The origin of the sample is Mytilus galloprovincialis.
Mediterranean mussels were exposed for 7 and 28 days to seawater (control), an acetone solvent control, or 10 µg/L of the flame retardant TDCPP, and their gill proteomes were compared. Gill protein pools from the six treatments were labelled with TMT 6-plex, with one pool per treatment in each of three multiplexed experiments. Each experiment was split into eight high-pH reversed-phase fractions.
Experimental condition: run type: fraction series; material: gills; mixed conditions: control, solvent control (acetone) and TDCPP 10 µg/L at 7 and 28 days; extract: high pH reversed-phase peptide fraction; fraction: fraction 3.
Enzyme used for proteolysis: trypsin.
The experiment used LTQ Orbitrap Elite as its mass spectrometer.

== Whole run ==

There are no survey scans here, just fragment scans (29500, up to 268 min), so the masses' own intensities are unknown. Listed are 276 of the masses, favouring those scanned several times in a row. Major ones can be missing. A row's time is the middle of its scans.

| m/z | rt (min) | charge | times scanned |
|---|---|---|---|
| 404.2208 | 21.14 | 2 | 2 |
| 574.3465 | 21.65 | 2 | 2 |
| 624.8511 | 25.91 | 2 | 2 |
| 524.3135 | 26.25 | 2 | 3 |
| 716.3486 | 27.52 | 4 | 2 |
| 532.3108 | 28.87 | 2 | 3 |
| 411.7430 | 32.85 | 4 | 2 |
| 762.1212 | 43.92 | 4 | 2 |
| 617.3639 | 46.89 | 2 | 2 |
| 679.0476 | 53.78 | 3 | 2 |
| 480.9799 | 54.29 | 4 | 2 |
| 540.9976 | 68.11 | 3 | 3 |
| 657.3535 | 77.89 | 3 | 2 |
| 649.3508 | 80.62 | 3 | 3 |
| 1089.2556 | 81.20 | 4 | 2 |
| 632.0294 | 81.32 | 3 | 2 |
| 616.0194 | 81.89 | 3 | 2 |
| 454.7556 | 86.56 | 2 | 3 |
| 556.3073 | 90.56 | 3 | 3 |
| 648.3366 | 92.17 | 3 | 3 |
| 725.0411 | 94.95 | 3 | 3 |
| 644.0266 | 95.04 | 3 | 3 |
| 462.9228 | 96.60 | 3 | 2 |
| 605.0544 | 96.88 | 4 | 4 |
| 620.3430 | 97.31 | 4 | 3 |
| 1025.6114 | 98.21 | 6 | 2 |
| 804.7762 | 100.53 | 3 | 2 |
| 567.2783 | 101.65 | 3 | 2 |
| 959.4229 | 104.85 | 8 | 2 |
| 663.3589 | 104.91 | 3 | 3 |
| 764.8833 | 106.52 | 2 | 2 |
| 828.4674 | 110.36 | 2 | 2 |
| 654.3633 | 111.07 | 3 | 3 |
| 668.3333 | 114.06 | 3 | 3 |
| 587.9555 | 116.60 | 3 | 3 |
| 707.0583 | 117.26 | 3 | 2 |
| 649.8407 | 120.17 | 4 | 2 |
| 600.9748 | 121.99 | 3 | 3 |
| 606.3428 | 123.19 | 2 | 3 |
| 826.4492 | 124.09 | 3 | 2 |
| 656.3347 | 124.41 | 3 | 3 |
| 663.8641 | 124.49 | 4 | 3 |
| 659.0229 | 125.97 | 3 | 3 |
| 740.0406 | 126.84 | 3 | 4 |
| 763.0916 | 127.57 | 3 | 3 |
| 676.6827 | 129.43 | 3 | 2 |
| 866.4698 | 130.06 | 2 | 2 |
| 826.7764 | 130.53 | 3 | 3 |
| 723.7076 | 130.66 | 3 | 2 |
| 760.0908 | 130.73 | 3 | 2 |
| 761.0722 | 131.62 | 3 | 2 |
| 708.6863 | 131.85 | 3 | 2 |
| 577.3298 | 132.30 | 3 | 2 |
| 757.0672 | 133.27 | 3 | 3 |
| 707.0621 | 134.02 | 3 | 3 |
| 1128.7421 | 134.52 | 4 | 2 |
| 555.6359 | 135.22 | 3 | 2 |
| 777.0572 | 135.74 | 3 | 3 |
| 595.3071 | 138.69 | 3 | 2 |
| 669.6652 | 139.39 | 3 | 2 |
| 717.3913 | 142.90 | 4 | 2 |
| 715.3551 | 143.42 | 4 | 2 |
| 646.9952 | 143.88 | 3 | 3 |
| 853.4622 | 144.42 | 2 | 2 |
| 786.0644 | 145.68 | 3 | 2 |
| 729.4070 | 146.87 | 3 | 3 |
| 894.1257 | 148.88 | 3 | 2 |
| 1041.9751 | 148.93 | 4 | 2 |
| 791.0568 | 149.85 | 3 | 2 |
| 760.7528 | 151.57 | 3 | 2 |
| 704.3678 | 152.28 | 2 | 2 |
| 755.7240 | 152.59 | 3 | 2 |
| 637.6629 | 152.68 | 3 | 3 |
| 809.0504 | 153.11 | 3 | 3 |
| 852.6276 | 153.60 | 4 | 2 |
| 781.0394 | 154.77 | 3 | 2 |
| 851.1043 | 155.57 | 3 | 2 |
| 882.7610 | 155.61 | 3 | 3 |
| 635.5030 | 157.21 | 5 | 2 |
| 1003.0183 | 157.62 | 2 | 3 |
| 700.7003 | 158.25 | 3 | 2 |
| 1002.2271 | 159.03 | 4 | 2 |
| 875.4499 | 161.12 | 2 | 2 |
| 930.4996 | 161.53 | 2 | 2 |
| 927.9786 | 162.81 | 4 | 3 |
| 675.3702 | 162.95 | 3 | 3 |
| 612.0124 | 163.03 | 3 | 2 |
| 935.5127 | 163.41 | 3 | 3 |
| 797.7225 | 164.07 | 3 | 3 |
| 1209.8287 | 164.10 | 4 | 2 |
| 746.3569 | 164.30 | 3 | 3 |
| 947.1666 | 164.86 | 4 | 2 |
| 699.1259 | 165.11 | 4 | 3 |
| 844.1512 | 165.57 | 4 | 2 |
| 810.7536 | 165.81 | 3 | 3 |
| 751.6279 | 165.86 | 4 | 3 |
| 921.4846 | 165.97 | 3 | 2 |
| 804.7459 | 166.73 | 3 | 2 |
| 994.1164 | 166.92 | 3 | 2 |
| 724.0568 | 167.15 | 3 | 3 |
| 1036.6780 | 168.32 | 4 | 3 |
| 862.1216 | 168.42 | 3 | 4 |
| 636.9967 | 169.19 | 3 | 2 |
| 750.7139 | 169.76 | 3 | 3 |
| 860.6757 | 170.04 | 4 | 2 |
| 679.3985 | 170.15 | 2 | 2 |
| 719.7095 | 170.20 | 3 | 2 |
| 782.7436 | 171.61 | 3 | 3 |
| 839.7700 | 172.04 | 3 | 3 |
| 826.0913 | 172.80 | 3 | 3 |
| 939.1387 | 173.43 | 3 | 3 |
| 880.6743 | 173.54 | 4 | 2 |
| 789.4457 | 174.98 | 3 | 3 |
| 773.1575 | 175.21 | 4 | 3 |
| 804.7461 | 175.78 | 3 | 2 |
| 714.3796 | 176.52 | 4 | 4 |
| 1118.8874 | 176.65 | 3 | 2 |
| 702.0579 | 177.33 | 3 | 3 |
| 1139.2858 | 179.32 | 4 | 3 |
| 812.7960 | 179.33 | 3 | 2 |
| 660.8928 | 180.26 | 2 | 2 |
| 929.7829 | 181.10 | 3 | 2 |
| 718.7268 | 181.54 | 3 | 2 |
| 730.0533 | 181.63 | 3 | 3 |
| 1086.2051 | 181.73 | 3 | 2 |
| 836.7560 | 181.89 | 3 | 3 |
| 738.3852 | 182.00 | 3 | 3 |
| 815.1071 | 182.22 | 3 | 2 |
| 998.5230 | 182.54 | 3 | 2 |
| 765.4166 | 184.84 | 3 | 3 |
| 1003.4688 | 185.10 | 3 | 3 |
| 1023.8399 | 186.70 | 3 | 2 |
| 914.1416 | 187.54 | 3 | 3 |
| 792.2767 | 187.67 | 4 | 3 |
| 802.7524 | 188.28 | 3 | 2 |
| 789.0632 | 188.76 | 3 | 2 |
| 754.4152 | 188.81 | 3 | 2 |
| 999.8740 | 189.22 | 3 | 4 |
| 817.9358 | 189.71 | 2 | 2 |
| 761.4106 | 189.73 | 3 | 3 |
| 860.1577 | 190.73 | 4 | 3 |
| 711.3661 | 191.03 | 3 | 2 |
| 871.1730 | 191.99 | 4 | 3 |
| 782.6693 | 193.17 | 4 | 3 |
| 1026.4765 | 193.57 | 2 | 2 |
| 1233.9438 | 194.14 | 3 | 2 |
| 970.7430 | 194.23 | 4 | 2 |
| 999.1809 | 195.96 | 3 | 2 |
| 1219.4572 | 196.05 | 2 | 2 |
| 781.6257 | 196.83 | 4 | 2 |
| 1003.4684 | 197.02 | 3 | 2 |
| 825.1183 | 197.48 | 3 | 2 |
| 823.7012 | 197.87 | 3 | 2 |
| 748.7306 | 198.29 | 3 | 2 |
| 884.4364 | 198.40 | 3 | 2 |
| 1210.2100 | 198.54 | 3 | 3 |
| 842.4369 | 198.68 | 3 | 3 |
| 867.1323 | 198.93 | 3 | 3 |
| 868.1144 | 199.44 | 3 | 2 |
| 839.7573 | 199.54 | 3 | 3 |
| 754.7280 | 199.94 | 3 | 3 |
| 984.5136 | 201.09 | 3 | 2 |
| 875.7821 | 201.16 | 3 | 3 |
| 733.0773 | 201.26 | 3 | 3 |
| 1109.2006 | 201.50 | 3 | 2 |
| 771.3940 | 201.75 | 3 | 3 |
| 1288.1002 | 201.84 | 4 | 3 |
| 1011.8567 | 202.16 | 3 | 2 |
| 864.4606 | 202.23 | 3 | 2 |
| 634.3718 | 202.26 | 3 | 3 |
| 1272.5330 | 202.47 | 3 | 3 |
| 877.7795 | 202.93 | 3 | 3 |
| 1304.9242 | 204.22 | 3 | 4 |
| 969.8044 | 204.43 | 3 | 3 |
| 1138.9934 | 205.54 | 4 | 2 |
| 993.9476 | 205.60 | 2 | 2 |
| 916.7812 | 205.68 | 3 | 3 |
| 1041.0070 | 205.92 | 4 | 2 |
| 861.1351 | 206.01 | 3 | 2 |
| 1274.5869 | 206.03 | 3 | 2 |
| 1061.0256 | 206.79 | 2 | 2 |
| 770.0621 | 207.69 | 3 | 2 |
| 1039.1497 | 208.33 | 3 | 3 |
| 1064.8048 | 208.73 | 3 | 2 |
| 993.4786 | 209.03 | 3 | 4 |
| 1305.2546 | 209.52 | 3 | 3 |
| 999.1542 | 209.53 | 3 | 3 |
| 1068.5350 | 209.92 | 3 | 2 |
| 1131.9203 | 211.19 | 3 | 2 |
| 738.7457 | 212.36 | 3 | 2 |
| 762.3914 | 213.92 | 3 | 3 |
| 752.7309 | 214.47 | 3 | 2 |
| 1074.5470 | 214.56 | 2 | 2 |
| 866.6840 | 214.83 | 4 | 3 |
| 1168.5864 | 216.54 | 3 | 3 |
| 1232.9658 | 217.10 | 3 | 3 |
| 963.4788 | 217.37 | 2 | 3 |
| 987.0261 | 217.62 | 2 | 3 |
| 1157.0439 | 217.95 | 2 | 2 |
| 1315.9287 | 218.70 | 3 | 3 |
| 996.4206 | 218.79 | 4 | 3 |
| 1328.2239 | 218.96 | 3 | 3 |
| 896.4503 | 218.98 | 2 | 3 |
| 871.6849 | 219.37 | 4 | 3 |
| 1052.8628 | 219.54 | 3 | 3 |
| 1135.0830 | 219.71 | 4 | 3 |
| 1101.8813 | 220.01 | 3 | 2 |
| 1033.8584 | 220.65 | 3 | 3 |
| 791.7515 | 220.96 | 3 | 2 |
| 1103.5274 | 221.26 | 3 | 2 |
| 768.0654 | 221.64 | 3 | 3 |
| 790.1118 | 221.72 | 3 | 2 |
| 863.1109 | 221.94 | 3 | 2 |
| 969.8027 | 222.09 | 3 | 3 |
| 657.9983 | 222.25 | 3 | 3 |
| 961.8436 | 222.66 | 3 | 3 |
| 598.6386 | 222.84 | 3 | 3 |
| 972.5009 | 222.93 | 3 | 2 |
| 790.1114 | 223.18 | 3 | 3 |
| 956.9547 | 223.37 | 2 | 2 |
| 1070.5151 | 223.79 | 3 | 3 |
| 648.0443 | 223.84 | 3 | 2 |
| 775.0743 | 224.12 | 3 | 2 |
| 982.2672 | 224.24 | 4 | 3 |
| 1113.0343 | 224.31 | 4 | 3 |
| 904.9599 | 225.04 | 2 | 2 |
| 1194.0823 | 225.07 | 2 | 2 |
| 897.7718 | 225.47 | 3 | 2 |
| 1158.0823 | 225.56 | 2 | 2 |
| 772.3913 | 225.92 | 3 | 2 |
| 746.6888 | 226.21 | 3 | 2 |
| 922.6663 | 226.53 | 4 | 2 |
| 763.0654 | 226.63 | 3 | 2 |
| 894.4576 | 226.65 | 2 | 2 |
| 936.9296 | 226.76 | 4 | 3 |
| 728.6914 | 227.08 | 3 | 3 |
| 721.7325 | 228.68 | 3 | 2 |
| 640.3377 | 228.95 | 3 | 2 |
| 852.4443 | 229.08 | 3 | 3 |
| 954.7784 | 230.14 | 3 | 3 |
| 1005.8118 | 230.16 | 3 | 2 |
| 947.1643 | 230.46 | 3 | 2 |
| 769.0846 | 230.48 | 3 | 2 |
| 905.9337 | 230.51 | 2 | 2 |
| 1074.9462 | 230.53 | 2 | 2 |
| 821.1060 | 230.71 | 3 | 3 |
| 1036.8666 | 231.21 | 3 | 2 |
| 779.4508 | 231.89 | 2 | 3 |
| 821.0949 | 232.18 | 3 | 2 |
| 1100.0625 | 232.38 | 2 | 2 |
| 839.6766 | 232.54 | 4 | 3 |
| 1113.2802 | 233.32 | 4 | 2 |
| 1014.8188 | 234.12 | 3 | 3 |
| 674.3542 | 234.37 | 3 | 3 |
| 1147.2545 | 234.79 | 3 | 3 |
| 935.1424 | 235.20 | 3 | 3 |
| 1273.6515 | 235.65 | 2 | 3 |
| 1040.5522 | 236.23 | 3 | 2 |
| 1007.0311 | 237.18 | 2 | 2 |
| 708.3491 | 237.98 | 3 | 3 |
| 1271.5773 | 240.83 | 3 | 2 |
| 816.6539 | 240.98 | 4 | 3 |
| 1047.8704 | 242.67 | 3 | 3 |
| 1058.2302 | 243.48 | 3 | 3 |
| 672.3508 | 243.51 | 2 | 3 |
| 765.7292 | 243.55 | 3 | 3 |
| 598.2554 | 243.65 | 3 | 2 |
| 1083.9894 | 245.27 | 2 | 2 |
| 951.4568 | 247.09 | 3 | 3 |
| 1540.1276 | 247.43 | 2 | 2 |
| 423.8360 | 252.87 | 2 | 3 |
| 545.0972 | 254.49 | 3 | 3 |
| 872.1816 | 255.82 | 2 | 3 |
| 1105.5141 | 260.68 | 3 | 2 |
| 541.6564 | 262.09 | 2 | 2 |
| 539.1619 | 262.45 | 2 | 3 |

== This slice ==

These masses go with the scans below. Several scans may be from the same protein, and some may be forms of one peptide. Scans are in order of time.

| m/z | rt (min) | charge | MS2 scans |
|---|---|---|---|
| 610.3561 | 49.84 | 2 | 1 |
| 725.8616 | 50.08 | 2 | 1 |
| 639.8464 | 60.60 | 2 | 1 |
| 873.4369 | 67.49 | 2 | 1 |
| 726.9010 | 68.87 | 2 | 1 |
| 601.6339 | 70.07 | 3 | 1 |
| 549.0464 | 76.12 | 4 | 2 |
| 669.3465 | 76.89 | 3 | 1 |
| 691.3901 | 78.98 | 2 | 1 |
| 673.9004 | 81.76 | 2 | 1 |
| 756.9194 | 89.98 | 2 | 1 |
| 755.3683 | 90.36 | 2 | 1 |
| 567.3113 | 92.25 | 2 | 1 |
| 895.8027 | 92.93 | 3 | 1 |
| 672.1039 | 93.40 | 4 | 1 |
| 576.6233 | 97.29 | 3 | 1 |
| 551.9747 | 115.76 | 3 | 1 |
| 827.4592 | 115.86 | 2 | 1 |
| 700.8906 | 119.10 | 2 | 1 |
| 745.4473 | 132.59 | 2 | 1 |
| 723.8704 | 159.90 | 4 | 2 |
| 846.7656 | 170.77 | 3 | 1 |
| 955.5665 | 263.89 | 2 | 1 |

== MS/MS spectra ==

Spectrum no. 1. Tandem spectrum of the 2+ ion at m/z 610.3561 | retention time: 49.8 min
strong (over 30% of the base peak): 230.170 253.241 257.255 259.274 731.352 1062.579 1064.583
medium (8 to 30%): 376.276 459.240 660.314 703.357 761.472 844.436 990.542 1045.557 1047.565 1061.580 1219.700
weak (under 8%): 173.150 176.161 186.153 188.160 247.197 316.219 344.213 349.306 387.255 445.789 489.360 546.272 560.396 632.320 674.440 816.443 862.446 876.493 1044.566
Labelled peaks: [(376.276, "y1 +K(+229.16)"), (489.360, "y2 +I"), (560.396, "y3 +A"), (674.440, "y4 +N"), (761.472, "y5 +S"), (876.493, "y6 +D"), (344.213, "b1 +(+229.16)-N"), (459.240, "b2 +D"), (546.272, "b3 +S"), (660.314, "b4 +N"), (731.352, "b5 +A"), (844.436, "b6 +I"), (316.219, "a1"), (632.320, "a4"), (703.357, "a5"), (816.443, "a6"), (1219.700, "parent"), (230.170, "cleaved tag")]
Candidate: (+229.16)-NDSNAIK(+229.16)
ID confidence: 99%
Source protein: ADP/ATP translocase (MGAL_10B012675, A0A8B6GV47)

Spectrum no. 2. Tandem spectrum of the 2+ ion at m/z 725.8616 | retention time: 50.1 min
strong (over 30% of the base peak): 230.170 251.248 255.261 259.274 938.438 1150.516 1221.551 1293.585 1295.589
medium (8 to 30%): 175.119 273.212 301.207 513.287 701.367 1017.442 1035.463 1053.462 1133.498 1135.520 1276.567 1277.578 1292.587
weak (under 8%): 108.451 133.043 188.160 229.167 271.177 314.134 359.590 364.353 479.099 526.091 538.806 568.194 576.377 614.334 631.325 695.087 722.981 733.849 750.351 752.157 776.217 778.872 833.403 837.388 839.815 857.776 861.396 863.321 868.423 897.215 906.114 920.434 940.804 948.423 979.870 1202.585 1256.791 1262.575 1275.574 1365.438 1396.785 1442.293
Labelled peaks: [(175.119, "y1 +R"), (750.351, "y6"), (837.388, "y7 +S"), (938.438, "y8 +T"), (1053.462, "y9 +D"), (1150.516, "y10 +P"), (301.207, "b1 +(+229.16)-A"), (513.287, "b3 +PD"), (614.334, "b4 +T"), (701.367, "b5 +S"), (861.396, "b6 +C(+57.02)"), (948.423, "b7 +S"), (1035.463, "b8 +S"), (271.177, "y2-NH3"), (1133.498, "y10-NH3"), (1017.442, "b8-H2O"), (273.212, "a1"), (833.403, "a6"), (920.434, "a7"), (314.134, "int. PDT"), (133.043, "immonium C(cam)"), (230.170, "cleaved tag")]
Candidate: (+229.16)-APDTSC(+57.02)SSQIR
ID confidence: 99%
Source protein: Collagen, type IV, alpha (MGAL_10B056450, A0A8B6EZ83)

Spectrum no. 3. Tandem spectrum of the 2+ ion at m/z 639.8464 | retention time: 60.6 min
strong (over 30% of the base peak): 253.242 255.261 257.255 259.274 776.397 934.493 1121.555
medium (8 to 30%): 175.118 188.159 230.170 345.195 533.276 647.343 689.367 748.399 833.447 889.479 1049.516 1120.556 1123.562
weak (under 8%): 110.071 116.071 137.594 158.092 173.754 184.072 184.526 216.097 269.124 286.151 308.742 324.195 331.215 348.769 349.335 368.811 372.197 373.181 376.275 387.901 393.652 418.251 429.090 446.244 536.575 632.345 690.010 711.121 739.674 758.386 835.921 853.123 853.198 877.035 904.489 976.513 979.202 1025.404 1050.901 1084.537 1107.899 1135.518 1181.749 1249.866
Labelled peaks: [(175.118, "y1 +R"), (647.343, "y6"), (833.447, "y8 +SV"), (934.493, "y9 +T"), (345.195, "b1 +(+229.16)-D"), (446.244, "b2 +T"), (533.276, "b3 +S"), (632.345, "b4 +V"), (689.367, "b5 +G"), (776.397, "b6 +S"), (889.479, "b7 +L"), (976.513, "b8 +S"), (158.092, "y1-NH3"), (286.151, "y2-NH3"), (372.197, "y3-H2O"), (373.181, "y3-NH3"), (758.386, "b6-H2O"), (418.251, "a2"), (748.399, "a6"), (230.170, "cleaved tag")]
Candidate: (+229.16)-DTSVGSLSQR
ID confidence: 99%
Source protein: 26S proteasome regulatory subunit N8 (MGAL_10B046424, A0A8B6GN58)

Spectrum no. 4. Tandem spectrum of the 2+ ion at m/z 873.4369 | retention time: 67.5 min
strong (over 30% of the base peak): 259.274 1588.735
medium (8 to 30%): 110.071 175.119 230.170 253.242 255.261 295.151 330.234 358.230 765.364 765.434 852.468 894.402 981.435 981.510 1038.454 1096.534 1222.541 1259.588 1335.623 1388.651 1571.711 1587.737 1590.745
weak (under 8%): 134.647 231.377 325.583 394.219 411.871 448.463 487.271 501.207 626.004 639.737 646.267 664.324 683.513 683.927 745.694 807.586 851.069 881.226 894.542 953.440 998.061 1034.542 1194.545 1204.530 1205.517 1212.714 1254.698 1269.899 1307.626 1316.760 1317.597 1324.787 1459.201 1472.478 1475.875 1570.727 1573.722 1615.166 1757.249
Labelled peaks: [(175.119, "y1 +R"), (765.434, "y7"), (852.468, "y8 +S"), (981.510, "y9 +E"), (1096.534, "y10 +D"), (1259.588, "y11 +Y"), (1388.651, "y12 +E"), (358.230, "b1 +(+229.16)-Q"), (487.271, "b2 +E"), (765.364, "b4 +YD"), (894.402, "b5 +E"), (981.435, "b6 +S"), (1038.454, "b7 +G"), (1222.541, "b9 +PS"), (1335.623, "b10 +I"), (295.151, "y2-NH3"), (394.219, "y3-NH3"), (1204.530, "b9-H2O"), (1205.517, "b9-NH3"), (330.234, "a1"), (953.440, "a6"), (1194.545, "a9"), (1307.626, "a10"), (110.071, "immonium H"), (230.170, "cleaved tag")]
Candidate: (+229.16)-QEYDESGPSIVHR
ID confidence: 99%
Source protein: Actin (MGAL_10B092169A, A0A8B6GYR0)

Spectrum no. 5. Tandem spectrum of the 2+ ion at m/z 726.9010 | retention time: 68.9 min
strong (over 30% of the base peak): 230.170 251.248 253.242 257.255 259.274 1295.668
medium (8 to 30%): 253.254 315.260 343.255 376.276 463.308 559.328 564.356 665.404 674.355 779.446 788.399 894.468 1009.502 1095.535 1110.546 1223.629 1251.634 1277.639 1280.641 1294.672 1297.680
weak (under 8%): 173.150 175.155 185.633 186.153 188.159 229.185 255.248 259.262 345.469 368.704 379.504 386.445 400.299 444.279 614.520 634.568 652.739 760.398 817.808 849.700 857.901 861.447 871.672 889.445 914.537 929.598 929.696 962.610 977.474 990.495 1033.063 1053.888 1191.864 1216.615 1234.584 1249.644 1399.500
Labelled peaks: [(376.276, "y1 +K(+229.16)"), (463.308, "y2 +S"), (564.356, "y3 +T"), (665.404, "y4 +T"), (779.446, "y5 +N"), (894.468, "y6 +D"), (1009.502, "y7 +D"), (1110.546, "y8 +T"), (343.255, "b1 +(+229.16)-L"), (559.328, "b3 +TD"), (674.355, "b4 +D"), (788.399, "b5 +N"), (889.445, "b6 +T"), (990.495, "b7 +T"), (315.260, "a1"), (861.447, "a6"), (230.170, "cleaved tag")]
Candidate: (+229.16)-LTDDNTTSK(+229.16)
ID confidence: 99%
Source protein: Uncharacterized protein (MGAL_10B085788, A0A8B6CVJ5)

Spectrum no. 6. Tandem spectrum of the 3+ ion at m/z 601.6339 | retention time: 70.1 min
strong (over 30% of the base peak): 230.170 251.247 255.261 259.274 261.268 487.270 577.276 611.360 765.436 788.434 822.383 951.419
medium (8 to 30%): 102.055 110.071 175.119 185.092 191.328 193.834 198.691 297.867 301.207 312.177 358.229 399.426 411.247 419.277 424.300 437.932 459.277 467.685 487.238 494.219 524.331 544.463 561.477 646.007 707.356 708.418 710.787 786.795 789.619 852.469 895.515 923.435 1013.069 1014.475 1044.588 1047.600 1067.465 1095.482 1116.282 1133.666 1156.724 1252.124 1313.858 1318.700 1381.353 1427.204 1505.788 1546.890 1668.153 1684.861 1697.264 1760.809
Labelled peaks: [(175.119, "y1 +R"), (312.177, "y2 +H"), (411.247, "y3 +V"), (524.331, "y4 +I"), (611.360, "y5 +S"), (708.418, "y6 +P"), (765.436, "y7 +G"), (852.469, "y8 +S"), (577.276, "y10++ +D(+57.02)E"), (358.229, "b1 +(+229.16)-Q"), (487.270, "b2 +E"), (822.383, "b4 +YD(+57.02)"), (951.419, "b5 +E"), (1095.482, "b7 +SG"), (459.277, "a2"), (923.435, "a5"), (102.055, "immonium E"), (110.071, "immonium H"), (230.170, "cleaved tag")]
Candidate: (+229.16)-QEYD(+57.02)ESGPSIVHR
ID confidence: 35%
Could also be: (+229.16)-QE(+57.02)YDESGPSIVHR [15%]
Same sequence; the site is what is uncertain.
Source protein: Actin (MGAL_10B092169A, A0A8B6GYR0), if the peptide is right

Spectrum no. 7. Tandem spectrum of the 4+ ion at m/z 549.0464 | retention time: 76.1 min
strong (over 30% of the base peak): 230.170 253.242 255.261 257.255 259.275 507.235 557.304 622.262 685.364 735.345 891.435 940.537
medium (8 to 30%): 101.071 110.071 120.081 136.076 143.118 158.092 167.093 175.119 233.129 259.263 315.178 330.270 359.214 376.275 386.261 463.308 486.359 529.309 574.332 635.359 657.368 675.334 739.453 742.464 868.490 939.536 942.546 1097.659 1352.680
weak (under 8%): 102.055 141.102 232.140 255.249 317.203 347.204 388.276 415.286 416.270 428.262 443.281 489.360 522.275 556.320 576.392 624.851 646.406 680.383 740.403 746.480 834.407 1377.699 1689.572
Labelled peaks: [(175.119, "y1 +R"), (347.204, "y3 +TA"), (507.235, "y4 +C(+57.02)"), (622.262, "y5 +D"), (735.345, "y6 +I"), (834.407, "y7 +V"), (891.435, "y8 +G"), (624.851, "y9++ +K(+229.16)"), (315.178, "b3 +TGR"), (158.092, "b3++"), (428.262, "b4 +L"), (557.304, "b5 +E"), (685.364, "b6 +Q"), (680.383, "b10++"), (529.309, "a5"), (657.368, "a6"), (101.071, "immonium Q"), (102.055, "immonium E"), (136.076, "immonium Y"), (230.170, "cleaved tag")]
Candidate: TGRLEQPYK(+229.16)GVIDC(+57.02)TAR
ID confidence: 99%
Source protein: ADP/ATP translocase (MGAL_10B012675, A0A8B6GV47)

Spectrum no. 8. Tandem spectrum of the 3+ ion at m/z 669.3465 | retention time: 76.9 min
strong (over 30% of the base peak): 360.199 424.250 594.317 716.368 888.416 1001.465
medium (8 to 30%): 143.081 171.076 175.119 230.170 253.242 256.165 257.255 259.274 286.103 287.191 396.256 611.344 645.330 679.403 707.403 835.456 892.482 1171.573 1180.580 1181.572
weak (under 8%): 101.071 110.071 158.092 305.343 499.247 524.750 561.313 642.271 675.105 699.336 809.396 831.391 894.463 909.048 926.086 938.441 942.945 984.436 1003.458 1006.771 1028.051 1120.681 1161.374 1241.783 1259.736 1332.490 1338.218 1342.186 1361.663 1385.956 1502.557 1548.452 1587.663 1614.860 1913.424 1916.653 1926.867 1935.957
Labelled peaks: [(175.119, "y1 +R"), (360.199, "y3 +GQ"), (645.330, "y6 +GLD"), (716.368, "y7 +A"), (831.391, "y8 +D"), (888.416, "y9 +G"), (1001.465, "y10 +P(+15.99)"), (1171.573, "y12 +GL"), (287.191, "b1 +(+229.16)-G"), (424.250, "b2 +H"), (594.317, "b4 +P(+15.99)G"), (707.403, "b5 +I"), (835.456, "b6 +Q"), (892.482, "b7 +G"), (158.092, "y1-NH3"), (699.336, "y7-NH3"), (984.436, "y10-NH3"), (396.256, "a2"), (679.403, "a5"), (143.081, "int. P(+15.99)G-CO"), (171.076, "int. P(+15.99)G"), (286.103, "int. P(+15.99)GD"), (101.071, "immonium Q"), (110.071, "immonium H"), (230.170, "cleaved tag")]
Candidate: (+229.16)-GHP(+15.99)GIQGLP(+15.99)GDAGLDGQR
ID confidence: 75%
Source protein: Collagen, type IX, alpha (MGAL_10B012587, A0A8B6GDL1), if the peptide is right

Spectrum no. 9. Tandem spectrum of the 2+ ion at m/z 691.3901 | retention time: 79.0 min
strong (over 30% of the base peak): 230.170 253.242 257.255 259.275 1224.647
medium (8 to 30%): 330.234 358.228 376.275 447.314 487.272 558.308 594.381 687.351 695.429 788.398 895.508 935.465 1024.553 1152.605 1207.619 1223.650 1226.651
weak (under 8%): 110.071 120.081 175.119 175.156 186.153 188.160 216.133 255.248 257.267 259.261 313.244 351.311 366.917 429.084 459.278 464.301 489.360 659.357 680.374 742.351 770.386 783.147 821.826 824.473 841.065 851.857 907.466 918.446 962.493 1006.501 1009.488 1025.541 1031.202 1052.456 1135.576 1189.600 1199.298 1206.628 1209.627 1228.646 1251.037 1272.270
Labelled peaks: [(376.275, "y1 +K(+229.16)"), (447.314, "y2 +A"), (594.381, "y3 +F"), (695.429, "y4 +T"), (824.473, "y5 +E"), (895.508, "y6 +A"), (1024.553, "y7 +E"), (358.228, "b1 +(+229.16)-Q"), (487.272, "b2 +E"), (558.308, "b3 +A"), (687.351, "b4 +E"), (788.398, "b5 +T"), (935.465, "b6 +F"), (1006.501, "b7 +A"), (770.386, "b5-H2O"), (918.446, "b6-NH3"), (330.234, "a1"), (459.278, "a2"), (659.357, "a4"), (907.466, "a6"), (120.081, "immonium F"), (230.170, "cleaved tag")]
Candidate: (+229.16)-QEAETFAK(+229.16)
ID confidence: 99%
Source protein: EF-hand domain-containing protein (MGAL_10B009819, A0A8B6CHE5)

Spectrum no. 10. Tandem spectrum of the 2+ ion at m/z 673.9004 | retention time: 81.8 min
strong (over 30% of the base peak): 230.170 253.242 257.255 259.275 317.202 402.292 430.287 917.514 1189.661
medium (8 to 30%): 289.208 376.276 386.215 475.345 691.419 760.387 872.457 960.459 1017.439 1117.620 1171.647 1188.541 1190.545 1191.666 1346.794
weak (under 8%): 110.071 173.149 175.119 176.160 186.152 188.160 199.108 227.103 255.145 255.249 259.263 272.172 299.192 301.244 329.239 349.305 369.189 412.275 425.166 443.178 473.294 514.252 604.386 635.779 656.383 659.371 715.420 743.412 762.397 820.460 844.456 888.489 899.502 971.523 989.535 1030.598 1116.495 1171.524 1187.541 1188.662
Labelled peaks: [(376.276, "y1 +K(+229.16)"), (475.345, "y2 +V"), (604.386, "y3 +E"), (691.419, "y4 +S"), (820.460, "y5 +E"), (917.514, "y6 +P"), (1030.598, "y7 +I"), (317.202, "b1 +(+229.16)-S"), (430.287, "b2 +I"), (656.383, "b4 +PE"), (743.412, "b5 +S"), (872.457, "b6 +E"), (971.523, "b7 +V"), (899.502, "y6-H2O"), (412.275, "b2-H2O"), (289.208, "a1"), (402.292, "a2"), (715.420, "a5"), (844.456, "a6"), (1346.794, "parent"), (443.178, "int. PESE"), (230.170, "cleaved tag")]
Candidate: (+229.16)-SIPESEVK(+229.16)
ID confidence: 99%
Source protein: Collagen, type IX, alpha (MGAL_10B012587, A0A8B6GDL1)

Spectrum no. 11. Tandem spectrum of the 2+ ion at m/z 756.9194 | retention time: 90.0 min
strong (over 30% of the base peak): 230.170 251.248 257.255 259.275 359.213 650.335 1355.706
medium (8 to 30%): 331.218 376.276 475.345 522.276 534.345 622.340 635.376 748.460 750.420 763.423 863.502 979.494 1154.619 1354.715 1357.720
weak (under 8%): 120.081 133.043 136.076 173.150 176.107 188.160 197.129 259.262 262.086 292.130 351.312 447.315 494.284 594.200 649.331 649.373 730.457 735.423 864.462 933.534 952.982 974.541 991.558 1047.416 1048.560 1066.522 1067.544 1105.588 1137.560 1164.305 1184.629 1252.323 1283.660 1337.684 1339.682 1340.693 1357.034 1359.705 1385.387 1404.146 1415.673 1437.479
Labelled peaks: [(376.276, "y1 +K(+229.16)"), (447.315, "y2 +A"), (534.345, "y3 +S"), (649.373, "y4 +D"), (750.420, "y5 +T"), (863.502, "y6 +L"), (991.558, "y7 +Q"), (1154.619, "y8 +Y"), (359.213, "b1 +(+229.16)-E"), (522.276, "b2 +Y"), (650.335, "b3 +Q"), (763.423, "b4 +L"), (864.462, "b5 +T"), (979.494, "b6 +D"), (1066.522, "b7 +S"), (1137.560, "b8 +A"), (974.541, "y7-NH3"), (331.218, "a1"), (494.284, "a2"), (622.340, "a3"), (735.423, "a4"), (136.076, "immonium Y"), (230.170, "cleaved tag")]
Candidate: (+229.16)-EYQLTDSAK(+229.16)
ID confidence: 99%
Source protein: Guanine nucleotide-binding protein subunit alpha (MGAL_10B079922, A0A8B6GHF9)

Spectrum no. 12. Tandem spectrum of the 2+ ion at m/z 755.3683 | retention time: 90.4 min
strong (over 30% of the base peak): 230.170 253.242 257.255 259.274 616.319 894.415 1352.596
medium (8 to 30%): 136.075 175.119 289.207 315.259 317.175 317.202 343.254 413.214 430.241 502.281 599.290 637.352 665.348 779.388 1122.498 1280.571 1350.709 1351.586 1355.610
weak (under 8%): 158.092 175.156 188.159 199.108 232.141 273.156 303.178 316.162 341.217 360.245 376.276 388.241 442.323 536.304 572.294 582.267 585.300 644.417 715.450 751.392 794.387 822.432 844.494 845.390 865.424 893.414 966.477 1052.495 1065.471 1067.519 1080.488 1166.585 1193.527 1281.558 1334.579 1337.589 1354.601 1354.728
Labelled peaks: [(175.119, "y1 +R"), (232.141, "y2 +G"), (430.241, "y4 +PT"), (616.319, "y5 +W"), (845.390, "y7 +ND"), (1065.471, "y9 +GY"), (1122.498, "y10 +G"), (1193.527, "y11 +A"), (317.202, "b1 +(+229.16)-S"), (388.241, "b2 +A"), (502.281, "b4 +GG"), (665.348, "b5 +Y"), (779.388, "b6 +N"), (894.415, "b7 +D"), (1080.488, "b8 +W"), (158.092, "y1-NH3"), (316.162, "y3-NH3"), (413.214, "y4-NH3"), (599.290, "y5-NH3"), (289.207, "a1"), (360.245, "a2"), (637.352, "a5"), (751.392, "a6"), (1052.495, "a8"), (136.075, "immonium Y"), (230.170, "cleaved tag")]
Candidate: (+229.16)-SAGGYNDWPTGR
ID confidence: 99%
Source protein: Creatine kinase (MGAL_10B074657, A0A8B6CKS3)

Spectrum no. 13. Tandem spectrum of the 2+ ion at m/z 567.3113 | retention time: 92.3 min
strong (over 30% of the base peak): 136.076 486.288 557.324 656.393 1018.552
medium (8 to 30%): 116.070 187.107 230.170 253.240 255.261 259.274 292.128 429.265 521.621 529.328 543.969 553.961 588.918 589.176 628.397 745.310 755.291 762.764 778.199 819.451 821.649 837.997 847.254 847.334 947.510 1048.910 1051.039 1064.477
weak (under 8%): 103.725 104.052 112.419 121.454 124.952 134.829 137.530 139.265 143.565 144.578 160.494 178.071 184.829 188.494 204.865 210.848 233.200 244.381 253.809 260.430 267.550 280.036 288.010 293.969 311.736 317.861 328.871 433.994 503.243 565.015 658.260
Labelled peaks: [(116.070, "y1 +P"), (187.107, "y2 +A"), (429.265, "b3 +(+229.16)-GAA"), (486.288, "b4 +G"), (557.324, "b5 +A"), (656.393, "b6 +V"), (819.451, "b7 +Y"), (947.510, "b8 +Q"), (1018.552, "b9 +A"), (529.328, "a5"), (628.397, "a6"), (292.128, "int. YQ"), (136.076, "immonium Y"), (230.170, "cleaved tag")]
Candidate: (+229.16)-GAAGAVYQAP
ID confidence: 99%
Source protein: Collagen, type IV, alpha (MGAL_10B056450, A0A8B6EZ83)

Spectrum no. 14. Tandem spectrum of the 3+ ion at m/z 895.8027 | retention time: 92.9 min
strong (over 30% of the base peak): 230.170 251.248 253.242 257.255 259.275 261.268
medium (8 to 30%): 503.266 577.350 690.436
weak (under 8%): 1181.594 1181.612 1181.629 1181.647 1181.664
Labelled peaks: [(577.350, "y3 +SNK(+229.16)"), (690.436, "y4 +I"), (1181.629, "y9"), (503.266, "b3 +(+229.16)-GTD"), (230.170, "cleaved tag")]
Candidate: (+229.16)-GTDGENTENK(+229.16)GGVYDISNK(+229.16)
ID confidence: 60%
Source protein: Creatine kinase (MGAL_10B074657, A0A8B6CKS3), if the peptide is right

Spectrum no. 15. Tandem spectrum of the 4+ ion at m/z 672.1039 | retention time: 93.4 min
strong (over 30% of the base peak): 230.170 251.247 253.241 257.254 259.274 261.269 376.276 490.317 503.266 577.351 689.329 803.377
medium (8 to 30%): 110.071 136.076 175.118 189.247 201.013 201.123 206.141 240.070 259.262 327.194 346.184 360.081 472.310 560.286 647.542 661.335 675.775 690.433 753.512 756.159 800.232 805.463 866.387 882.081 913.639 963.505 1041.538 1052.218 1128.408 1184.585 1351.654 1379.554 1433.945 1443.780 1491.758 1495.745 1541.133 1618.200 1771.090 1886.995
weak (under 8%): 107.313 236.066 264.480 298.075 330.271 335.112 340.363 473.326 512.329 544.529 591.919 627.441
Labelled peaks: [(376.276, "y1 +K(+229.16)"), (490.317, "y2 +N"), (577.351, "y3 +S"), (690.433, "y4 +I"), (805.463, "y5 +D"), (503.266, "b3 +(+229.16)-GTD"), (560.286, "b4 +G"), (689.329, "b5 +E"), (803.377, "b6 +N"), (472.310, "y2-H2O"), (661.335, "a5"), (136.076, "immonium Y"), (230.170, "cleaved tag")]
Candidate: (+229.16)-GTDGENTENK(+229.16)GGVYDISNK(+229.16)
ID confidence: 99%
Source protein: Creatine kinase (MGAL_10B074657, A0A8B6CKS3)

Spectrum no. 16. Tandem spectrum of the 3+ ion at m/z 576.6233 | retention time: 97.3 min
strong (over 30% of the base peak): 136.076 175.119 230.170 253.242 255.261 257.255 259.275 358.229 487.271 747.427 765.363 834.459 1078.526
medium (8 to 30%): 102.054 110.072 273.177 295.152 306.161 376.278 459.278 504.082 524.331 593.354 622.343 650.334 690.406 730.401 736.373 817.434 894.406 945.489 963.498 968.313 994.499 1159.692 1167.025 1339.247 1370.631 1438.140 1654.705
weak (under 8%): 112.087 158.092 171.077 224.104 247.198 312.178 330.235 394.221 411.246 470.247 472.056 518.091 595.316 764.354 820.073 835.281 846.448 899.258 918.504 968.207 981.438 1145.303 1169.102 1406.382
Relative to scan 4, this peptide measures about 18.01 Da lighter. Recurring here: that scan's b1, b2, b4, b5, b6 and y1. Shifted by that mass: scan 4's y7 to 747.427, y8 to 834.459, y9 to 963.498, y10 to 1078.526, y12 to 1370.631.
Labelled peaks: [(175.119, "y1 +R"), (312.178, "y2 +H"), (411.246, "y3 +V"), (524.331, "y4 +I"), (593.354, "y5 +S(-18.01)"), (690.406, "y6 +P"), (747.427, "y7 +G"), (834.459, "y8 +S"), (963.498, "y9 +E"), (1078.526, "y10 +D"), (1370.631, "y12 +EY"), (358.229, "b1 +(+229.16)-Q"), (487.271, "b2 +E"), (650.334, "b3 +Y"), (765.363, "b4 +D"), (894.406, "b5 +E"), (981.438, "b6 +S"), (158.092, "y1-NH3"), (295.152, "y2-NH3"), (394.221, "y3-NH3"), (730.401, "y7-NH3"), (817.434, "y8-NH3"), (945.489, "y9-H2O"), (470.247, "b2-NH3"), (330.235, "a1"), (459.278, "a2"), (622.343, "a3"), (224.104, "int. GPS(-18.01)"), (102.054, "immonium E"), (110.072, "immonium H"), (112.087, "immonium R-NH3"), (136.076, "immonium Y"), (230.170, "cleaved tag")]
Candidate: (+229.16)-QEYDESGPS(-18.01)IVHR
ID confidence: 90%
Source protein: Actin (MGAL_10B092169A, A0A8B6GYR0)

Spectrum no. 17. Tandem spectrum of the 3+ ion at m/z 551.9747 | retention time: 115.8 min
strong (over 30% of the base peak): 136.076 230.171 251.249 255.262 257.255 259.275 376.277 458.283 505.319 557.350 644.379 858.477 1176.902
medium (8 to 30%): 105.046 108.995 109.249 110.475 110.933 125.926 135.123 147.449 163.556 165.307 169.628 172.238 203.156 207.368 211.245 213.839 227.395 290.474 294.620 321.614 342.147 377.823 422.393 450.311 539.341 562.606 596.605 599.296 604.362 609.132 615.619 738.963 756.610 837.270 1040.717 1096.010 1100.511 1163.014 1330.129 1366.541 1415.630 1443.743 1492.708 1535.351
Labelled peaks: [(376.277, "y1 +K(+229.16)"), (505.319, "y2 +E"), (458.283, "b2 +(+229.16)-DI"), (557.350, "b3 +V"), (644.379, "b4 +S"), (858.477, "b6 +VD"), (539.341, "b3-H2O"), (136.076, "immonium Y"), (230.171, "cleaved tag")]
Candidate: (+229.16)-DIVSVDYQEK(+229.16)
ID confidence: 99%
Source protein: Nuclear pore complex protein Nup210 (MGAL_10B008439, A0A8B6F7I0)

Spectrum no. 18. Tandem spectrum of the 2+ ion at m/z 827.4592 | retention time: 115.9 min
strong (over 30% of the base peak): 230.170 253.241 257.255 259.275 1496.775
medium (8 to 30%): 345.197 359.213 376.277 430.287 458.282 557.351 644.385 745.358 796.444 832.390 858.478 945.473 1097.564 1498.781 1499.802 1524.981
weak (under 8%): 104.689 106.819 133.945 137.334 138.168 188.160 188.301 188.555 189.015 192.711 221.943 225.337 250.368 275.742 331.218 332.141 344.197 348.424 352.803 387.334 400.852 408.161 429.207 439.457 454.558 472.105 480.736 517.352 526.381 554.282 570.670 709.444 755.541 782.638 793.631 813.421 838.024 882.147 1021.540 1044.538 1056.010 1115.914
Same neutral mass as scan 17, in a different charge state and at about the same time. Shared peaks include that scan's b2, b3, b4, b6 and y1.
Labelled peaks: [(376.277, "y1 +K(+229.16)"), (796.444, "y4 +YQE"), (1097.564, "y7 +SVD"), (345.197, "b1 +(+229.16)-D"), (458.282, "b2 +I"), (557.351, "b3 +V"), (644.385, "b4 +S"), (858.478, "b6 +VD"), (1021.540, "b7 +Y"), (430.287, "a2"), (230.170, "cleaved tag")]
Candidate: (+229.16)-DIVSVDYQEK(+229.16)
ID confidence: 99%
Source protein: Nuclear pore complex protein Nup210 (MGAL_10B008439, A0A8B6F7I0)

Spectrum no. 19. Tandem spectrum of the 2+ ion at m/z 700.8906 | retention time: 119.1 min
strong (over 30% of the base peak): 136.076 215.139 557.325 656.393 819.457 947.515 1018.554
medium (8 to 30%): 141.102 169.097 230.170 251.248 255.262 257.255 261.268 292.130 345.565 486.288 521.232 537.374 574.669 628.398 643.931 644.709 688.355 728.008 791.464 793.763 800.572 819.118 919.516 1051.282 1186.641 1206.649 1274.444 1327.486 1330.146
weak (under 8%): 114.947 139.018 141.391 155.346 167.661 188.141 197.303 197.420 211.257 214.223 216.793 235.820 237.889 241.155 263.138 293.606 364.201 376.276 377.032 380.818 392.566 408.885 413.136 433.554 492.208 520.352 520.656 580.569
Relative to scan 13, this peptide measures about 267.16 Da heavier. Recurring here: scan 13's b4, b5, b6, b7, b8 and b9.
Labelled peaks: [(215.139, "y2 +PV"), (486.288, "b4"), (557.325, "b5 +A"), (656.393, "b6 +V"), (819.457, "b7 +Y"), (947.515, "b8 +Q"), (1018.554, "b9 +A"), (1186.641, "b11 +PA"), (628.398, "a6"), (791.464, "a7"), (919.516, "a8"), (141.102, "int. AP-CO"), (169.097, "int. AP"), (263.138, "int. VY"), (292.130, "int. YQ"), (136.076, "immonium Y"), (230.170, "cleaved tag")]
Candidate: (+229.16)-GAAGAVYQAPAPV
ID confidence: 99%
Source protein: Collagen, type IV, alpha (MGAL_10B056450, A0A8B6EZ83)

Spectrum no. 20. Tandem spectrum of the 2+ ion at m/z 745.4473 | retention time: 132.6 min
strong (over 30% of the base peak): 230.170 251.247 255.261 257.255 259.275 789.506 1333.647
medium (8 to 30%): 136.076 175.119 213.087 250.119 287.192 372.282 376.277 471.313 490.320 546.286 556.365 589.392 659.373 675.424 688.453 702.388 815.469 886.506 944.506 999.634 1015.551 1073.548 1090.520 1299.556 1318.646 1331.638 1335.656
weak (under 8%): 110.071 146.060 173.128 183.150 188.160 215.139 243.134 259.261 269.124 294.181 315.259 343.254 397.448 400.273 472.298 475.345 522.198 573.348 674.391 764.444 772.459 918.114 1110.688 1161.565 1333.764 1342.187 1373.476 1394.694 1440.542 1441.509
Labelled peaks: [(376.277, "y1 +K(+229.16)"), (475.345, "y2 +V"), (675.424, "y4 +AE"), (343.254, "b1 +(+229.16)-L"), (472.298, "b2 +E"), (573.348, "b3 +T"), (702.388, "b4 +E"), (815.469, "b5 +L"), (886.506, "b6 +A"), (1015.551, "b7 +E"), (315.259, "a1"), (674.391, "a4"), (230.170, "cleaved tag")]
Candidate: (+229.16)-LETELAEVK(+229.16)
ID confidence: 90%
Source protein: Uncharacterized protein (MGAL_10B065112, A0A8B6FZZ5)

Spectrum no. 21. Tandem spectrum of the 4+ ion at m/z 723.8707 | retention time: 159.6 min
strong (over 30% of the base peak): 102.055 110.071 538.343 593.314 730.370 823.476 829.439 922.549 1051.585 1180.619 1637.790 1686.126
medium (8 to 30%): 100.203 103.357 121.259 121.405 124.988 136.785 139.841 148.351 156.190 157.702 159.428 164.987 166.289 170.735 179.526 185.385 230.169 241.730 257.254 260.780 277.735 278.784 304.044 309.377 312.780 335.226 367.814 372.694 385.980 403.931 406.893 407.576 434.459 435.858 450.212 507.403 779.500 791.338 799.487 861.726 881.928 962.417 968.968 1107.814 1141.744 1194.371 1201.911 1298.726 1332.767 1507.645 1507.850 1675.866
Labelled peaks: [(538.343, "y4"), (823.476, "y7 +GVE"), (922.549, "y8 +V"), (1051.585, "y9 +E"), (1180.619, "y10 +E"), (1637.790, "y15"), (593.314, "b3 +(+229.16)-TFD"), (730.370, "b4 +H"), (829.439, "b5 +V"), (102.055, "immonium E"), (110.071, "immonium H"), (230.169, "cleaved tag")]
Candidate: (+229.16)-TFDHVPSEIGAEEAEEVGVEHLLR
ID confidence: 90%
Source protein: 26S proteasome regulatory subunit N8 (MGAL_10B046424, A0A8B6GN58)

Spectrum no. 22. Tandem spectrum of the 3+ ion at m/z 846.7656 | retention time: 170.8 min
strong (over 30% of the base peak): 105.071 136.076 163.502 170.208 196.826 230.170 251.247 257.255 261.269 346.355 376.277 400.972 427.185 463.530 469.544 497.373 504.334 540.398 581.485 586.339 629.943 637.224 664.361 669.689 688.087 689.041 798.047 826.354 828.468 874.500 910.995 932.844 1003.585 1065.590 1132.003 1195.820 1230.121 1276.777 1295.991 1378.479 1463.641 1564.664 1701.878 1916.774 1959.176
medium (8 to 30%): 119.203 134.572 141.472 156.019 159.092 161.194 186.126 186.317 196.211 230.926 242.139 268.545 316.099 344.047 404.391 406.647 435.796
Labelled peaks: [(376.277, "y1 +K(+229.16)"), (504.334, "y2 +Q"), (664.361, "y3 +C(+57.02)"), (874.500, "y5 +PL"), (586.339, "b3 +(+229.16)-IQD"), (828.468, "b5 +LE"), (136.076, "immonium Y"), (230.170, "cleaved tag")]
Candidate: (+229.16)-IQDLEYGSDGELDPLC(+57.02)QK(+229.16)
ID confidence: 90%
Source protein: Uncharacterized protein (MGAL_10B020795, A0A8B6HJ58)

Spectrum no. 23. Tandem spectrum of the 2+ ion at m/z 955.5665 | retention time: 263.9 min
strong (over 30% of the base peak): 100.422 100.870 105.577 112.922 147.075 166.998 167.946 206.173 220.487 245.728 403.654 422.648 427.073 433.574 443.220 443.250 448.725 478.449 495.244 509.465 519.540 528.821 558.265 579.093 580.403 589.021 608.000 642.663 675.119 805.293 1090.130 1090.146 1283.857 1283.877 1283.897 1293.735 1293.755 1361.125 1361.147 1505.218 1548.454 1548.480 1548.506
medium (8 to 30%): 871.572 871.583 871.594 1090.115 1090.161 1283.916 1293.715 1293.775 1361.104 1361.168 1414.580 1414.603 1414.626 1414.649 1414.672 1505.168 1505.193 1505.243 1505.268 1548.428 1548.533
Labelled peaks: [(147.075, "y1 +Q"), (1293.715, "b10")]
Candidate: (+229.16)-TNISLLPGMHIK(+229.16)Q
ID confidence: 30%
Source protein: RNA helicase (MGAL_10B089226, A0A8B6FI91), if the peptide is right

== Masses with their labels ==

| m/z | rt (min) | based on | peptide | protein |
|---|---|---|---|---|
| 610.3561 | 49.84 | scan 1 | (+229.16)-NDSNAIK(+229.16) | ADP/ATP translocase (A0A8B6GV47) |
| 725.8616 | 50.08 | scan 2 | (+229.16)-APDTSC(+57.02)SSQIR | Collagen, type IV, alpha (A0A8B6EZ83) |
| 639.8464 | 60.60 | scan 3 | (+229.16)-DTSVGSLSQR | 26S proteasome regulatory subunit N8 (A0A8B6GN58) |
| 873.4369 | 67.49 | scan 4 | (+229.16)-QEYDESGPSIVHR | Actin (A0A8B6GYR0) |
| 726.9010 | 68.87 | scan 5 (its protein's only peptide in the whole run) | (+229.16)-LTDDNTTSK(+229.16) | Uncharacterized protein (A0A8B6CVJ5) (rests on one peptide) |
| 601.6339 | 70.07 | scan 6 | (+229.16)-QEYD(+57.02)ESGPSIVHR (only a guess) | Actin (A0A8B6GYR0), if the peptide is right |
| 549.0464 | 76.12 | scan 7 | TGRLEQPYK(+229.16)GVIDC(+57.02)TAR | ADP/ATP translocase (A0A8B6GV47) |
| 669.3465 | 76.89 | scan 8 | (+229.16)-GHP(+15.99)GIQGLP(+15.99)GDAGLDGQR (uncertain) | Collagen, type IX, alpha (A0A8B6GDL1), if the peptide is right |
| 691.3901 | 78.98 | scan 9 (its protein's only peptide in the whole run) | (+229.16)-QEAETFAK(+229.16) | EF-hand domain-containing protein (A0A8B6CHE5) (rests on one peptide) |
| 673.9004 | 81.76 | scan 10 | (+229.16)-SIPESEVK(+229.16) | Collagen, type IX, alpha (A0A8B6GDL1) |
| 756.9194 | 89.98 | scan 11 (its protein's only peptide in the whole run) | (+229.16)-EYQLTDSAK(+229.16) | Guanine nucleotide-binding protein subunit alpha (A0A8B6GHF9) (rests on one peptide) |
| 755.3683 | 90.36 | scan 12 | (+229.16)-SAGGYNDWPTGR | Creatine kinase (A0A8B6CKS3) |
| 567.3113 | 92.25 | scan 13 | (+229.16)-GAAGAVYQAP | Collagen, type IV, alpha (A0A8B6EZ83) |
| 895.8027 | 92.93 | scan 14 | (+229.16)-GTDGENTENK(+229.16)GGVYDISNK(+229.16) (uncertain) | Creatine kinase (A0A8B6CKS3), if the peptide is right |
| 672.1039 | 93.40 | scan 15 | (+229.16)-GTDGENTENK(+229.16)GGVYDISNK(+229.16) | Creatine kinase (A0A8B6CKS3) |
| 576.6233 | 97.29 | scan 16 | (+229.16)-QEYDESGPS(-18.01)IVHR | Actin (A0A8B6GYR0) |
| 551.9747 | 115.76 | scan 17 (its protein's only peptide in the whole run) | (+229.16)-DIVSVDYQEK(+229.16) | Nuclear pore complex protein Nup210 (A0A8B6F7I0) (rests on one peptide) |
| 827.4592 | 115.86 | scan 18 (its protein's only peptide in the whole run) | (+229.16)-DIVSVDYQEK(+229.16) | Nuclear pore complex protein Nup210 (A0A8B6F7I0) (rests on one peptide) |
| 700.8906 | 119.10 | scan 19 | (+229.16)-GAAGAVYQAPAPV | Collagen, type IV, alpha (A0A8B6EZ83) |
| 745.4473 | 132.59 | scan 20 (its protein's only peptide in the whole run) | (+229.16)-LETELAEVK(+229.16) | Uncharacterized protein (A0A8B6FZZ5) (rests on one peptide) |
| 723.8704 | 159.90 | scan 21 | (+229.16)-TFDHVPSEIGAEEAEEVGVEHLLR | 26S proteasome regulatory subunit N8 (A0A8B6GN58) |
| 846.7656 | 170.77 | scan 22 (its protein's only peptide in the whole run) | (+229.16)-IQDLEYGSDGELDPLC(+57.02)QK(+229.16) | Uncharacterized protein (A0A8B6HJ58) (rests on one peptide) |
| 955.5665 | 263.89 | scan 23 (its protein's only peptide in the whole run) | (+229.16)-TNISLLPGMHIK(+229.16)Q (only a guess) | RNA helicase (A0A8B6FI91), if the peptide is right (rests on one peptide) |

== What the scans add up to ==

- Scans 1 and 7: 2 peptides of ADP/ATP translocase (MGAL_10B012675, A0A8B6GV47). These scans cover residues 44-60 and 104-110 of its 303 residues.
- Scans 2, 13 and 19: 3 peptides of Collagen, type IV, alpha (MGAL_10B056450, A0A8B6EZ83). These scans cover residues 17-27 and 264-276 of its 292 residues.
- Scans 3 and 21: 2 peptides of 26S proteasome regulatory subunit N8 (MGAL_10B046424, A0A8B6GN58). These scans cover residues 43-66 and 70-79 of its 222 residues.
- Scans 12 and 15: 2 peptides of Creatine kinase (MGAL_10B074657, A0A8B6CKS3). These scans cover residues 190-201 and 535-553 of its 593 residues. Scan 14 may belong here too.